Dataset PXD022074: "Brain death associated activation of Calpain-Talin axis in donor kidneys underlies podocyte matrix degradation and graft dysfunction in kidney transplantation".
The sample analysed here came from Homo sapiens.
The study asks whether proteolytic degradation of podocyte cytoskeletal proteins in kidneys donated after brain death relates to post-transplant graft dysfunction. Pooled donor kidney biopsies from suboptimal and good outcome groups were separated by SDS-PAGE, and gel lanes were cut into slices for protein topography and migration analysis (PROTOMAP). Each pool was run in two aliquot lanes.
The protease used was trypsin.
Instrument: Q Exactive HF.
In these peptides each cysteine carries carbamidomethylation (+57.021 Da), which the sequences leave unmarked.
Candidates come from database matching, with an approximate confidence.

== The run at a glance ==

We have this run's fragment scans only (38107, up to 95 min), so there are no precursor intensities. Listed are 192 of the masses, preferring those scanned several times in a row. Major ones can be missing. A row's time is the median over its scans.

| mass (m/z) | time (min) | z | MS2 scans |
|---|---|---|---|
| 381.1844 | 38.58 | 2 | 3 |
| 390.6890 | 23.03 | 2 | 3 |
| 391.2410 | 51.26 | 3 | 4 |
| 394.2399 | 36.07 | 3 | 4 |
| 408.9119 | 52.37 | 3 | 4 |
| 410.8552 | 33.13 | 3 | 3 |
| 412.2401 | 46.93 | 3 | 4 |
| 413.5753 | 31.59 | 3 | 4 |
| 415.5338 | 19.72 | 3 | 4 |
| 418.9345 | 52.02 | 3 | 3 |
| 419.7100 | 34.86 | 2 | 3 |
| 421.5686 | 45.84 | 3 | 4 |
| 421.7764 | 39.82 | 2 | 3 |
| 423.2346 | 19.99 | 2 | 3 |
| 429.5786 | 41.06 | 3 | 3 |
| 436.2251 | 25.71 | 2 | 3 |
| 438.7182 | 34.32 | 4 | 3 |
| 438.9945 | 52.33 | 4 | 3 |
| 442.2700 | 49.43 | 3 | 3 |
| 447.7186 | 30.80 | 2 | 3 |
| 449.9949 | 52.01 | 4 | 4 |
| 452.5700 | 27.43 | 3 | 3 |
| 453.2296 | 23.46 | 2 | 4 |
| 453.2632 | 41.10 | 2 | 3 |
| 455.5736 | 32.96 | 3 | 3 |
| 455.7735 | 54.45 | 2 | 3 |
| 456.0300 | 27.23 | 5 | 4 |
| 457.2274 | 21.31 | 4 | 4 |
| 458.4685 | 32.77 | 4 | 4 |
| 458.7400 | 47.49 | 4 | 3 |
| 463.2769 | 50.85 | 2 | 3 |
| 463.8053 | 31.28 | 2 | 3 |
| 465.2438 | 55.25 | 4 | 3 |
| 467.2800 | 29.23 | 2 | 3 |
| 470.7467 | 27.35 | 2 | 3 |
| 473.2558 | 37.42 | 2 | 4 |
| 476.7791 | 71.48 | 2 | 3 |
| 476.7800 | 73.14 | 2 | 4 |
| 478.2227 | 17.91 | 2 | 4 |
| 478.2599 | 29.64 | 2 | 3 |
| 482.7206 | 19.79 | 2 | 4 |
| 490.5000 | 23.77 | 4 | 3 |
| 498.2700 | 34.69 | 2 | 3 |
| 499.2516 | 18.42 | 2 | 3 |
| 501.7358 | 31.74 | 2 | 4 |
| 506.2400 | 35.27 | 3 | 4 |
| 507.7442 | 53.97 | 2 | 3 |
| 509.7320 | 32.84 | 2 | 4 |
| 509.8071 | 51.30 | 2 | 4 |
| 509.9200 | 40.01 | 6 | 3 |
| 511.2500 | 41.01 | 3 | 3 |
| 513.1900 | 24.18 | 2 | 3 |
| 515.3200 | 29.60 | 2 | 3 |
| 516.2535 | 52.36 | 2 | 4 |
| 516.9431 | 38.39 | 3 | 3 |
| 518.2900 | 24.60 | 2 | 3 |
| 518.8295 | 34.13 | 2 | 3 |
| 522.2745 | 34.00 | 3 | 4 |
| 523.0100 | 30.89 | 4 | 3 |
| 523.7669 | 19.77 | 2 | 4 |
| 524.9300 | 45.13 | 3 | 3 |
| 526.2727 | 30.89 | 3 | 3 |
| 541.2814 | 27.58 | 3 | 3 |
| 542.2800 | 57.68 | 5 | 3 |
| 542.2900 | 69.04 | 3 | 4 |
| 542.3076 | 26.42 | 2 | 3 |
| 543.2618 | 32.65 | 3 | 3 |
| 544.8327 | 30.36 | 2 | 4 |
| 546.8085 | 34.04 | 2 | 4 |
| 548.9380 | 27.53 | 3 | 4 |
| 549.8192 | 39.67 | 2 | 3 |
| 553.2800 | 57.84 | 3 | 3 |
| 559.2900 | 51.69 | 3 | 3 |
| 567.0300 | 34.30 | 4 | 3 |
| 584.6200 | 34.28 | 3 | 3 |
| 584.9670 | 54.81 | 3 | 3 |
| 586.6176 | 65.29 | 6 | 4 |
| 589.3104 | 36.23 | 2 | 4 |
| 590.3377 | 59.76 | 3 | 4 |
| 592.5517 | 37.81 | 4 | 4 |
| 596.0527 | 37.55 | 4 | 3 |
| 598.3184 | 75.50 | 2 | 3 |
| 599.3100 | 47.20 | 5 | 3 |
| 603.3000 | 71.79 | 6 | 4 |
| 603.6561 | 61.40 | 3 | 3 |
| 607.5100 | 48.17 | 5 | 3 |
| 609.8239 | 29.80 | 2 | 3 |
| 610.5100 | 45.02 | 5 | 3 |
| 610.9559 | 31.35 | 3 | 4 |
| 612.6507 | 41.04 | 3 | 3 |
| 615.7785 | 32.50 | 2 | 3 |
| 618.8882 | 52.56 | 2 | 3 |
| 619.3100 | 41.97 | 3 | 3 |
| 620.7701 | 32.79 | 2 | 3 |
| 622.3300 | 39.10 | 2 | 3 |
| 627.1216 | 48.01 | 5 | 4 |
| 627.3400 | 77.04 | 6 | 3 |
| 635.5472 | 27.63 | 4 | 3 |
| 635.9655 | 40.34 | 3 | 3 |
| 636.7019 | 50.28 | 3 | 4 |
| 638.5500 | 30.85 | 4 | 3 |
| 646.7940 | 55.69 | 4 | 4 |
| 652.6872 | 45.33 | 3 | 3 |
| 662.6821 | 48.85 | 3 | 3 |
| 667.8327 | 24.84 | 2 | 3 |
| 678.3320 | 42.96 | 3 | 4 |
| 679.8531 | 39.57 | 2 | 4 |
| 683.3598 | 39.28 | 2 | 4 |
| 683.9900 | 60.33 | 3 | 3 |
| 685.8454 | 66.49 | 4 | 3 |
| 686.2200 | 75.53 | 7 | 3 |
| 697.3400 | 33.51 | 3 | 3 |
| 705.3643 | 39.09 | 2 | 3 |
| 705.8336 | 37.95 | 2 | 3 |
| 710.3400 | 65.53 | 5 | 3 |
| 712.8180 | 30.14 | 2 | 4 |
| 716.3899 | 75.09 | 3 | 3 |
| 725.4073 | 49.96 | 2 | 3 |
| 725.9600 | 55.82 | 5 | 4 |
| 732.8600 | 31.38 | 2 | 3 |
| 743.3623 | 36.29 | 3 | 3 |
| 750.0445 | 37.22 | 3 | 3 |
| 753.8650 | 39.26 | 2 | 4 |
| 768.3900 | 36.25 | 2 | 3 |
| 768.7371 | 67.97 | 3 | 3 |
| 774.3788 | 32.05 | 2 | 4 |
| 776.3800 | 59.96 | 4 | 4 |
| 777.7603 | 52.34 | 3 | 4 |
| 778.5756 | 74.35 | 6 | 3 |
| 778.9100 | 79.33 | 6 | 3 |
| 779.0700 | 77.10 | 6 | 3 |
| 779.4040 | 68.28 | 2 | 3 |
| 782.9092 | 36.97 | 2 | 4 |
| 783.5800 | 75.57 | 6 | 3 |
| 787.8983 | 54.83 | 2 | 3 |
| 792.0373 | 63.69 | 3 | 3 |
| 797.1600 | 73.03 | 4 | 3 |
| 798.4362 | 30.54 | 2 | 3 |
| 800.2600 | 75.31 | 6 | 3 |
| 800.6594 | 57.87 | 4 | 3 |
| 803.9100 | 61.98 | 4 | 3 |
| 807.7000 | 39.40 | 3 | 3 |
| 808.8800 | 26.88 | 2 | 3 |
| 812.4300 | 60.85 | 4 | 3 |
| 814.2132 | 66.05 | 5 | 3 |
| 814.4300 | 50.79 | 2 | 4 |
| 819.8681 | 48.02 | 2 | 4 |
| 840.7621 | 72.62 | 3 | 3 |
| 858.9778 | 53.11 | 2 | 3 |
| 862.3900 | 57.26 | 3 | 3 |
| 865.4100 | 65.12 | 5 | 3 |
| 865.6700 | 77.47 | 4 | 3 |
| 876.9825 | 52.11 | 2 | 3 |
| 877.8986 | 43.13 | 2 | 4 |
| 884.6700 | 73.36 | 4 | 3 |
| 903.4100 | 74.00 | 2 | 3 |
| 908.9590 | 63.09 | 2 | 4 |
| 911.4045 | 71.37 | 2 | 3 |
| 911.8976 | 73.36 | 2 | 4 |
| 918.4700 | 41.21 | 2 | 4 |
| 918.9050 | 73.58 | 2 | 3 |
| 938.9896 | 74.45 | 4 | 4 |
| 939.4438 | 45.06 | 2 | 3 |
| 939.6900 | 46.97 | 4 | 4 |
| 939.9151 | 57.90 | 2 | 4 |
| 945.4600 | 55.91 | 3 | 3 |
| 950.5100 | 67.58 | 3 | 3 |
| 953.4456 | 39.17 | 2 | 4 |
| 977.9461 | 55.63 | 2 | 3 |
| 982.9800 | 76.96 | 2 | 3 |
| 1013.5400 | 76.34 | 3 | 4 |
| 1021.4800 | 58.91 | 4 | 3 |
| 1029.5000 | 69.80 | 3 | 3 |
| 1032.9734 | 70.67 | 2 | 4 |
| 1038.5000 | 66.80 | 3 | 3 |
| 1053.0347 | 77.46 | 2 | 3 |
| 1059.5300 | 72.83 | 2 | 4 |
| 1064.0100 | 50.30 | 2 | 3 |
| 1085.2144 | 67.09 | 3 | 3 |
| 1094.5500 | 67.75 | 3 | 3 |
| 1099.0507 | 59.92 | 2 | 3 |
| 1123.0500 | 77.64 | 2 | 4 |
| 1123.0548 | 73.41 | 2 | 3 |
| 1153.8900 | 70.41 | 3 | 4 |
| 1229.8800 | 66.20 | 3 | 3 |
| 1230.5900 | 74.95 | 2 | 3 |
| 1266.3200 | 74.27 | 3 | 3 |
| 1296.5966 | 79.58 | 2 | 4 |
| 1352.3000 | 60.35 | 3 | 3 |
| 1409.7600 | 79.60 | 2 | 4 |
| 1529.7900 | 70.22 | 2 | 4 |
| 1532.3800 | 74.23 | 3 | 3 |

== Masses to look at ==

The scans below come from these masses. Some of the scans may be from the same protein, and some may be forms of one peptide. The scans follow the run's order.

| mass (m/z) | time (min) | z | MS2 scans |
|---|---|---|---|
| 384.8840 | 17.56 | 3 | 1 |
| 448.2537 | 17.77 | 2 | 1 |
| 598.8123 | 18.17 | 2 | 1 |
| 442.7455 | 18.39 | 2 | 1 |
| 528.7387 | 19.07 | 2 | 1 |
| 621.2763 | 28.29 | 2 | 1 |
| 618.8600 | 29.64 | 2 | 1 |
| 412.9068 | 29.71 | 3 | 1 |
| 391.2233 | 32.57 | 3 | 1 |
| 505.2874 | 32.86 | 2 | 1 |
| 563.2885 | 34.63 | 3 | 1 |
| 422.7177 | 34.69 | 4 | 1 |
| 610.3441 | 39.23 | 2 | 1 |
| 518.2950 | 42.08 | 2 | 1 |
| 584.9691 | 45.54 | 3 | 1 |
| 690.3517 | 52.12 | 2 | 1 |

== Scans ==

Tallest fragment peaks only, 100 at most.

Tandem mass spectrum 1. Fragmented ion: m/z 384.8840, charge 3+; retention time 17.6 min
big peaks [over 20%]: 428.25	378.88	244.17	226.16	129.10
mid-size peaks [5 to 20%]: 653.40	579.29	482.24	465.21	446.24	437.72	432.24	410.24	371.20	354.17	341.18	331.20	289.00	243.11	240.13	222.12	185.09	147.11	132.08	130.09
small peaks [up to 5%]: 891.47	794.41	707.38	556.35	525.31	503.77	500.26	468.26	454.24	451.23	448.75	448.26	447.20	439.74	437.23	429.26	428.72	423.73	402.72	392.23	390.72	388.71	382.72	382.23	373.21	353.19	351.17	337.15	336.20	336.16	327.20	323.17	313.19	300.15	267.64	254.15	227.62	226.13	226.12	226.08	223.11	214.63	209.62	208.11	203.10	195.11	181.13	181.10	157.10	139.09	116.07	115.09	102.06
Fragment ions: y1 (147.11), y2 (244.17), y3 (331.20), y4 (428.25), y4²⁺ (214.63), y5 (556.35), y6 (653.40), y6²⁺ (327.20), y8²⁺ (448.26), b9²⁺ (503.77), y1-H2O (129.10), y1-NH3 (130.09), y2-H2O (226.16), y3-H2O (313.19), y3-H2O²⁺ (157.10), y4-H2O (410.24), y7-H2O²⁺ (382.23), y7-NH3²⁺ (382.72), y8-NH3²⁺ (439.74), b2-H2O (240.13), b3-H2O (354.17), b4-H2O (482.24), b5-H2O (579.29), b6-H2O (707.38), b7-H2O²⁺ (402.72), b8-H2O (891.47), b8-H2O²⁺ (446.24), a1 (102.06), p-H2O³⁺ (378.88), int. PS (185.09), int. QP (226.12), int. NQ (243.11), int. KNQ (371.20), int. KNQP (468.26)
Candidate peptides:
#1 EKNQPKPSPK, probability 0.99

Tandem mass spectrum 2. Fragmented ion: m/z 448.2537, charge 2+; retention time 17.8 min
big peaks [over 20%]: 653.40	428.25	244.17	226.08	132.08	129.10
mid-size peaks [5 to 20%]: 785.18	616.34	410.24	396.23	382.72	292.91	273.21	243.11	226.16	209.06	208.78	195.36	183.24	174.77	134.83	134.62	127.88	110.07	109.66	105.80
Relative to scan 1, this peptide measures about 257.14 Da lighter. Shared peaks include that scan's y2, y4 and y6.
Fragment ions: y2 (244.17), y4 (428.25), y6 (653.40), b2 (243.11), y1-H2O (129.10), y2-H2O (226.16), y4-H2O (410.24), y7-NH3²⁺ (382.72), b2-NH3 (226.08)
Candidate peptides:
#1 NQPKPSPK, probability 0.90

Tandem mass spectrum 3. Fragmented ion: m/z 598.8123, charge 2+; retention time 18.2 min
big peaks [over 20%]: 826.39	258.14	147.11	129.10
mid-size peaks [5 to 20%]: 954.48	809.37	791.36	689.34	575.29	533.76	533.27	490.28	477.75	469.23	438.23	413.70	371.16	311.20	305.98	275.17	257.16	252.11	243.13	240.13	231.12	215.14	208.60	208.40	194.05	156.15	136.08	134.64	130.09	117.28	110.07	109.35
Fragment ions: y1 (147.11), y2 (275.17), y3 (438.23), y4 (575.29), y5 (689.34), y6 (826.39), y6²⁺ (413.70), y7 (954.48), y7²⁺ (477.75), b2 (243.13), y1-H2O (129.10), y1-NH3 (130.09), y2-H2O (257.16), y2-NH3 (258.14), y6-NH3 (809.37), y7-NH3²⁺ (469.23), y8-H2O²⁺ (533.27), y8-NH3²⁺ (533.76), b4-H2O (490.28), a2 (215.14), int. HN (252.11), imm(H) (110.07), imm(Y) (136.08)
Candidate peptides:
#1 IEKHNHYQK, probability 0.99

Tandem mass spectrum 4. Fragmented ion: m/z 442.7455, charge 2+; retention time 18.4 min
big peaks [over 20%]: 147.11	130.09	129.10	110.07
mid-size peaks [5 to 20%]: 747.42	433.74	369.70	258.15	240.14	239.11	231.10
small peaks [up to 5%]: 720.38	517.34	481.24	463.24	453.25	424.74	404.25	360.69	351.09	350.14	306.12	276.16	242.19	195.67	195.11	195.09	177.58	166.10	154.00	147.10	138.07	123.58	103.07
Fragment ions: y1 (147.11), y2 (276.16), y3 (404.25), y4 (517.34), y6 (747.42), b2 (239.11), b4 (481.24), y1-H2O (129.10), y1-NH3 (130.09), y2-H2O (258.15), b6-H2O²⁺ (360.69), a4 (453.25), p-H2O²⁺ (433.74), int. TE (231.10), int. LK (242.19), imm(H) (110.07)
Candidate peptides:
#1 HTELKEK, probability 0.99

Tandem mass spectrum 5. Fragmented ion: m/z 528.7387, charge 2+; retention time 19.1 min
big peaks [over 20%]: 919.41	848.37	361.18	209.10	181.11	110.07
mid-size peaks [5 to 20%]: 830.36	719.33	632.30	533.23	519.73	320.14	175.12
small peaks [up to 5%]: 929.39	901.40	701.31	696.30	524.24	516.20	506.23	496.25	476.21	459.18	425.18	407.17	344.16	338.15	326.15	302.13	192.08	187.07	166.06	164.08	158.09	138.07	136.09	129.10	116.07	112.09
Fragment ions: y1 (175.12), y3 (361.18), y4 (476.21), y5 (533.23), y6 (632.30), y7 (719.33), y8 (848.37), y9 (919.41), b2 (209.10), b3 (338.15), b4 (425.18), b5 (524.24), b7 (696.30), y1-NH3 (158.09), y3-NH3 (344.16), y4-NH3 (459.18), y5-NH3 (516.20), y7-H2O (701.31), y8-H2O (830.36), y9-H2O (901.40), b3-H2O (320.14), b4-H2O (407.17), b5-H2O (506.23), a2 (181.11), a5 (496.25), p-H2O²⁺ (519.73), int. GE (187.07), imm(H) (110.07), imm(R-NH3) (112.09)
Candidate peptides:
#1 HAESVGDGER, probability 0.99

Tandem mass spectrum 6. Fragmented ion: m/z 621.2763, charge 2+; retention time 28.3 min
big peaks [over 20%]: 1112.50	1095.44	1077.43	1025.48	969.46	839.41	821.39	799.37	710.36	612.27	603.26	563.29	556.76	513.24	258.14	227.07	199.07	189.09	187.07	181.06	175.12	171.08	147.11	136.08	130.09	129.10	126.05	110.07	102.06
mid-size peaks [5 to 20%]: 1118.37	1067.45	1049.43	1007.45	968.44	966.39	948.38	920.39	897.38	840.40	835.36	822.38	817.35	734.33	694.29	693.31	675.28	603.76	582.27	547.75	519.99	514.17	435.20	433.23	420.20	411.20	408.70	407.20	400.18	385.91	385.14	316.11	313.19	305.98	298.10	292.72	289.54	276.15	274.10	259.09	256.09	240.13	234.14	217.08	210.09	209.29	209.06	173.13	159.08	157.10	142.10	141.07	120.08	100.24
Fragment ions: y1 (147.11), y2 (276.15), y3 (407.20), y4 (563.29), y5 (710.36), y6 (839.41), y6²⁺ (420.20), y7 (968.44), y8 (1025.48), y8²⁺ (513.24), y9 (1112.50), y9²⁺ (556.76), b2 (217.08), b3 (274.10), b7 (835.36), b8 (966.39), b9 (1095.44), y1-H2O (129.10), y1-NH3 (130.09), y2-H2O (258.14), y6-H2O (821.39), y6-NH3 (822.38), y6-H2O²⁺ (411.20), y8-H2O (1007.45), y9-H2O²⁺ (547.75), b2-H2O (199.07), b3-H2O (256.09), b4-H2O (385.14), b5-H2O (514.17), b7-H2O (817.35), b8-H2O (948.38), b9-H2O (1077.43), a1 (102.06), a2 (189.09), p-H2O²⁺ (612.27), int. GE-CO (159.08), int. GE (187.07), int. EE (259.09), int. GEE (316.11), imm(F) (120.08)
Candidate peptides:
#1 ESGEEFRMEK, probability 0.99

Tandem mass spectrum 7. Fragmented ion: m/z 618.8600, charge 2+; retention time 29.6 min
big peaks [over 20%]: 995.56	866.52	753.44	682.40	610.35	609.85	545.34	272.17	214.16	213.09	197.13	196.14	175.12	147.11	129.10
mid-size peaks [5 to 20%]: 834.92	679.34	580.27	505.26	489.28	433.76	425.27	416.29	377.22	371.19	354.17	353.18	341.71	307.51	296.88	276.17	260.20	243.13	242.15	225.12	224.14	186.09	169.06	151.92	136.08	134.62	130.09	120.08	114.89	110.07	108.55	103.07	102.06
Fragment ions: y1 (175.12), y3 (416.29), y4 (545.34), y5 (682.40), y5²⁺ (341.71), y6 (753.44), y6²⁺ (377.22), y7 (866.52), y7²⁺ (433.76), y8 (995.56), b2 (242.15), b3 (371.19), y8-H2O²⁺ (489.28), b2-H2O (224.14), b2-NH3 (225.12), b3-H2O (353.18), b3-NH3 (354.17), a2 (214.16), p-H2O²⁺ (609.85), p-NH3²⁺ (610.35), int. LE (243.13), imm(E) (102.06), imm(H) (110.07)
Candidate peptides:
#1 QLEIAHEKLR, probability 0.99

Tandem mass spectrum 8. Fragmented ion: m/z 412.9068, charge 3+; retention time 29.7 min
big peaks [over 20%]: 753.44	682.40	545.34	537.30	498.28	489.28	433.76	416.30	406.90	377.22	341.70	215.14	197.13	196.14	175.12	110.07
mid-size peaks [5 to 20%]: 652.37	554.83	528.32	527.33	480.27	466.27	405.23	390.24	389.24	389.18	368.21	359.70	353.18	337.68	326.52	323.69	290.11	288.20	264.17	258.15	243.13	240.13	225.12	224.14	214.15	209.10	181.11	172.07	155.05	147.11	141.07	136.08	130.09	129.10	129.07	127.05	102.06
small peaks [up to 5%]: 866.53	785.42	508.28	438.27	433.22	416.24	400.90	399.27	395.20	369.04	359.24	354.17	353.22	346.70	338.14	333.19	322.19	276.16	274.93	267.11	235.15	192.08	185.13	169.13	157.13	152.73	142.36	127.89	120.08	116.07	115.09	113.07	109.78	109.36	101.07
The same neutral mass as scan 7, in a different charge state and at about the same time. The peaks in common include scan 7's y3, y4, y5, y5²⁺, y6, y6²⁺, y7 and y7²⁺.
Fragment ions: y1 (175.12), y2 (288.20), y3 (416.30), y4 (545.34), y5 (682.40), y5²⁺ (341.70), y6 (753.44), y6²⁺ (377.22), y7 (866.53), y7²⁺ (433.76), y8²⁺ (498.28), y9²⁺ (554.83), y3-NH3 (399.27), y4-H2O (527.33), y4-NH3 (528.32), y4-H2O²⁺ (264.17), y5-NH3²⁺ (333.19), y6-H2O²⁺ (368.21), y8-H2O²⁺ (489.28), b2-H2O (224.14), b2-NH3 (225.12), b3-H2O (353.18), b3-NH3 (354.17), b4-H2O (466.27), b5-H2O (537.30), b6-H2O²⁺ (337.68), a1 (101.07), a2 (214.15), p-H2O³⁺ (406.90), int. IA-CO (157.13), int. AH-CO (181.11), int. IA (185.13), int. AH (209.10), int. LE-CO (215.14), int. EK-H2O (240.13), int. LE (243.13), int. EK (258.15), int. HE (267.11), int. IAH (322.19), int. AHE (338.14), imm(E) (102.06), imm(H) (110.07)
Candidate peptides:
#1 QLEIAHEKLR, probability 0.99

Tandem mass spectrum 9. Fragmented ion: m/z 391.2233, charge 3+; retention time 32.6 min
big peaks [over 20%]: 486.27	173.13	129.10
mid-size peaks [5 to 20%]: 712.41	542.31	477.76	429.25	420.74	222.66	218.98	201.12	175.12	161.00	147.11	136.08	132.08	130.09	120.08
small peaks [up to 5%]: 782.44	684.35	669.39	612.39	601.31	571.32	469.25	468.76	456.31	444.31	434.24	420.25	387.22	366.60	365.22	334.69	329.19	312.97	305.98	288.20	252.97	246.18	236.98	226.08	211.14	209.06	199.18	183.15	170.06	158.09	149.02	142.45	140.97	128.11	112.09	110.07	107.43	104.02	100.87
Fragment ions: y1 (175.12), y2 (288.20), y3 (444.31), y3²⁺ (222.66), y6²⁺ (365.22), y7²⁺ (429.25), y8²⁺ (486.27), b2 (201.12), y1-NH3 (158.09), y4-NH3 (542.31), y6-NH3 (712.41), y7-H2O²⁺ (420.25), y7-NH3²⁺ (420.74), y8-NH3²⁺ (477.76), a2 (173.13), imm(R-NH3) (112.09)
Candidate peptides:
#1 SINQGLDRLR, probability 0.99

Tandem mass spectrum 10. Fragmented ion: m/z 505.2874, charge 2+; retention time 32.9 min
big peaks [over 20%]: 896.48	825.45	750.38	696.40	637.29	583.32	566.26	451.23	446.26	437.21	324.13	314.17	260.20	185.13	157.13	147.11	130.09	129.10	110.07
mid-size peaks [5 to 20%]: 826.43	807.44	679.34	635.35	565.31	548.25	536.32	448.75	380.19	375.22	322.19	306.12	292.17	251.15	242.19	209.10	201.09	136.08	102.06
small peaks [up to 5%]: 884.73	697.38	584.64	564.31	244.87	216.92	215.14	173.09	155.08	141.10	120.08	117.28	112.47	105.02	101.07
Fragment ions: y1 (147.11), y2 (260.20), y3 (375.22), y4 (446.26), y5 (583.32), y5²⁺ (292.17), y6 (696.40), y7 (825.45), y8 (896.48), y8²⁺ (448.75), b2 (185.13), b3 (314.17), b6 (635.35), b7 (750.38), y1-H2O (129.10), y1-NH3 (130.09), y2-H2O (242.19), y5-H2O (565.31), y7-H2O (807.44), a2 (157.13), int. AE-CO (173.09), int. AE (201.09), int. HA (209.10), int. LH (251.15), int. LHA (322.19), int. HAD (324.13), int. ELH (380.19), int. LHAD (437.21), int. AELH (451.23), imm(E) (102.06), imm(H) (110.07)
Candidate peptides:
#1 LAELHADLK, probability 0.99

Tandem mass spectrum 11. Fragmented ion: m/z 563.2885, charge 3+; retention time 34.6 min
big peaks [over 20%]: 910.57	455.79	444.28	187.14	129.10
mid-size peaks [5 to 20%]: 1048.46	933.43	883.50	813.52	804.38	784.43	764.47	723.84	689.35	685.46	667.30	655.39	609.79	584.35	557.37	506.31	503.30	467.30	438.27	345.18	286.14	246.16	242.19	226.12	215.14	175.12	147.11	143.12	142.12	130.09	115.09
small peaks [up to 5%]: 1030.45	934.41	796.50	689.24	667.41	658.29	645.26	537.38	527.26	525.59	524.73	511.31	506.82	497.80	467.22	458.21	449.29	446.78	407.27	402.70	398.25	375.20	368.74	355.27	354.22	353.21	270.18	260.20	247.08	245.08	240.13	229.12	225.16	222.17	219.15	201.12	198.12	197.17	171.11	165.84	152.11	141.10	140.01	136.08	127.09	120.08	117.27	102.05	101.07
Fragment ions: y1 (175.12), y2 (246.16), y3 (375.20), y4 (503.30), y6 (689.35), y6²⁺ (345.18), y7 (804.38), y7²⁺ (402.70), y8 (933.43), y8²⁺ (467.22), y9 (1048.46), y9²⁺ (524.73), y11²⁺ (609.79), y12²⁺ (667.30), y13²⁺ (723.84), y14³⁺ (525.59), b2 (242.19), b3 (355.27), y8-H2O²⁺ (458.21), y9-H2O (1030.45), y12-H2O²⁺ (658.29), b2-NH3 (225.16), int. LDG (286.14), imm(E) (102.05)
Candidate peptides:
#1 LKLDGLDEDGEKEAR, probability 0.99
Further peaks fit a co-eluting peptide: ITPQKLPSLK [z=2] - y1 (147.11), b2 (215.14), y2 (260.20), y4 (444.28), y5 (557.37), y6 (685.46), y7 (813.52), y8 (910.57)

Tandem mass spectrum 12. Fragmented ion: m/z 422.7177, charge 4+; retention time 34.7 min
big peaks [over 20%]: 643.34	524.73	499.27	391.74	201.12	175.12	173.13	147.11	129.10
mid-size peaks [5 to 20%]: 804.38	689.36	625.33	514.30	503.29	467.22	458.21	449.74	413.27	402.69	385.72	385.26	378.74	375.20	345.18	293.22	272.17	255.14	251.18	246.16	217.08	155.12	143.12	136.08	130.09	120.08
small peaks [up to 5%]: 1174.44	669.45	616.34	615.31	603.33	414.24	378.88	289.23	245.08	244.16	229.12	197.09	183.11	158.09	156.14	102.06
The same neutral mass as scan 11, at another charge and at about the same time. Shared peaks include that scan's y3, y4, y6, y6²⁺, y7, y7²⁺, y8²⁺ and y9²⁺.
Fragment ions: y1 (175.12), y2 (246.16), y3 (375.20), y4 (503.29), y6 (689.36), y6²⁺ (345.18), y7 (804.38), y7²⁺ (402.69), y8²⁺ (467.22), y9²⁺ (524.73), y1-NH3 (158.09), y5-NH3 (615.31), y8-H2O²⁺ (458.21), imm(E) (102.06)
Candidate peptides:
#1 LKLDGLDEDGEKEAR, probability 0.99

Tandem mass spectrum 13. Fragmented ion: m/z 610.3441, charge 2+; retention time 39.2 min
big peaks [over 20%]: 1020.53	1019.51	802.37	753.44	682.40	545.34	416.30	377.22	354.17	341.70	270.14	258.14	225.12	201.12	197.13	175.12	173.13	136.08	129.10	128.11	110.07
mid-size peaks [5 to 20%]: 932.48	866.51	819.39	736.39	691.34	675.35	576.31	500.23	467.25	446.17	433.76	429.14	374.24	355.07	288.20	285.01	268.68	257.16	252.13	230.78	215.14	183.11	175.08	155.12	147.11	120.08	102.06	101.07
Relative to scan 8, the neutral mass is about 17.02 Da lighter. The peaks in common include that scan's y3, y4, y5, y5²⁺, y6, y6²⁺, y7 and y7²⁺.
Fragment ions: y1 (175.12), y2 (288.20), y3 (416.30), y4 (545.34), y5 (682.40), y5²⁺ (341.70), y6 (753.44), y6²⁺ (377.22), y7 (866.51), y7²⁺ (433.76), b2 (225.12), b3 (354.17), b4 (467.25), b6 (675.35), b8 (932.48), a2 (197.13), int. EK (258.14), imm(Q) (101.07), imm(E) (102.06), imm(H) (110.07)
Candidate peptides:
#1 [-17.0265]-QLEIAHEKLR, probability 0.99

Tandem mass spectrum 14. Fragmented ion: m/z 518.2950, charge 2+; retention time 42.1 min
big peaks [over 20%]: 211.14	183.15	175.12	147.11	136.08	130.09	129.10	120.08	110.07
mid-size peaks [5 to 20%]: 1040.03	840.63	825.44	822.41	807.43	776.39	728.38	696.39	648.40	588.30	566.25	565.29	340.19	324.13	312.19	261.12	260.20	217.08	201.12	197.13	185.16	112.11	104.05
Compared with scan 10, the neutral mass is about 26.02 Da heavier. Recurring here: scan 10's y1, y2, y6 and y7. Moved by the same mass: that scan's b2 to 211.14, b3 to 340.19, b7 to 776.39.
Fragment ions: y1 (147.11), y2 (260.20), y6 (696.39), y7 (825.44), b2 (211.14), b3 (340.19), b7 (776.39), y1-H2O (129.10), y1-NH3 (130.09), y7-H2O (807.43), a1 (112.11), a2 (183.15), a3 (312.19), int. HAD (324.13), imm(H) (110.07)
Candidate peptides:
#1 [+26.0157]-LAELHADLK, probability 0.85
#2 anything else, probability 0.15

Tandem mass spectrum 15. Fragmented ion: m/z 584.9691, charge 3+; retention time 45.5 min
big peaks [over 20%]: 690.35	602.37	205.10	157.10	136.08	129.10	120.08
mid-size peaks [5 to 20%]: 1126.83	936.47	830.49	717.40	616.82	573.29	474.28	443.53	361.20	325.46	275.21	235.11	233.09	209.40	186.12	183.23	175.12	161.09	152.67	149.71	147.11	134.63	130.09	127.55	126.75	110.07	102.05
Fragment ions: y1 (175.12), y2 (361.20), y3 (474.28), y4 (602.37), y5 (717.40), y6 (830.49), y10²⁺ (616.82), y11²⁺ (690.35), a2 (161.09), imm(E) (102.05), imm(F) (120.08)
Candidate peptides:
#1 TSGKFSGEELDKLWR, probability 0.99

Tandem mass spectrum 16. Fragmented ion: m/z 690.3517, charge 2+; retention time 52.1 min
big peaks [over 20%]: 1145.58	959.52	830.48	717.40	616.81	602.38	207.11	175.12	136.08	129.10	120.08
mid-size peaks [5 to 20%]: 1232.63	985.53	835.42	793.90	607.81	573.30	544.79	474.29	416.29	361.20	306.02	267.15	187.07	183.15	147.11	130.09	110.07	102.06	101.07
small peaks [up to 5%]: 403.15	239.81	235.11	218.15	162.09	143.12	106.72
Relative to scan 15, this peptide measures about 373.20 Da lighter. The peaks in common include scan 15's y1, y2, y3, y4, y5, y6 and y10²⁺.
Fragment ions: y1 (175.12), y2 (361.20), y3 (474.29), y4 (602.38), y5 (717.40), y6 (830.48), y7 (959.52), y8²⁺ (544.79), y9 (1145.58), y9²⁺ (573.30), y10 (1232.63), y10²⁺ (616.81), b2 (235.11), y10-H2O²⁺ (607.81), a2 (207.11), int. GE (187.07), imm(E) (102.06), imm(F) (120.08)
Candidate peptides:
#1 FSGEELDKLWR, probability 0.99

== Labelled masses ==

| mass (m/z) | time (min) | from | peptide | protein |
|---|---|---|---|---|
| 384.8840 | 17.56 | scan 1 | EKNQPKPSPK | LRPAP1 |
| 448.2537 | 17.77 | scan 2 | NQPKPSPK | LRPAP1 |
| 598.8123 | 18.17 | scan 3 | IEKHNHYQK | LRPAP1 |
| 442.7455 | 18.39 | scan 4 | HTELKEK | LRPAP1 |
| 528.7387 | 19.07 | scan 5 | HAESVGDGER | LRPAP1 |
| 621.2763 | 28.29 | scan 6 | ESGEEFRMEK | LRPAP1 |
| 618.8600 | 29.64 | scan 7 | QLEIAHEKLR | LRPAP1 |
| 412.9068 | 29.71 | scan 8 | QLEIAHEKLR | LRPAP1 |
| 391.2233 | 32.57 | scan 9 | SINQGLDRLR | LRPAP1 |
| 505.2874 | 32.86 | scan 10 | LAELHADLK | LRPAP1 |
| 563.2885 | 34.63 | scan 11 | LKLDGLDEDGEKEAR | LRPAP1 |
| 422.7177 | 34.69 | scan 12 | LKLDGLDEDGEKEAR | LRPAP1 |
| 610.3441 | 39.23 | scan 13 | [-17.0265]-QLEIAHEKLR | LRPAP1 |
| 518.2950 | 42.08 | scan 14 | [+26.0157]-LAELHADLK | LRPAP1 |
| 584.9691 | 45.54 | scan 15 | TSGKFSGEELDKLWR | LRPAP1 |
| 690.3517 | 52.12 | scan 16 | FSGEELDKLWR | LRPAP1 |

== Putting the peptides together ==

- Scans 1, 2, 3, 4, 5, 6, 7, 8, 9, 10, 11, 12, 13, 14, 15 and 16: 12 peptides of Alpha-2-macroglobulin receptor-associated protein (LRPAP1, P30533). These scans cover residues 38-47, 49-58, 76-84, 96-110, 160-174, 221-227, 230-239 and 288-316 of its 357 residues.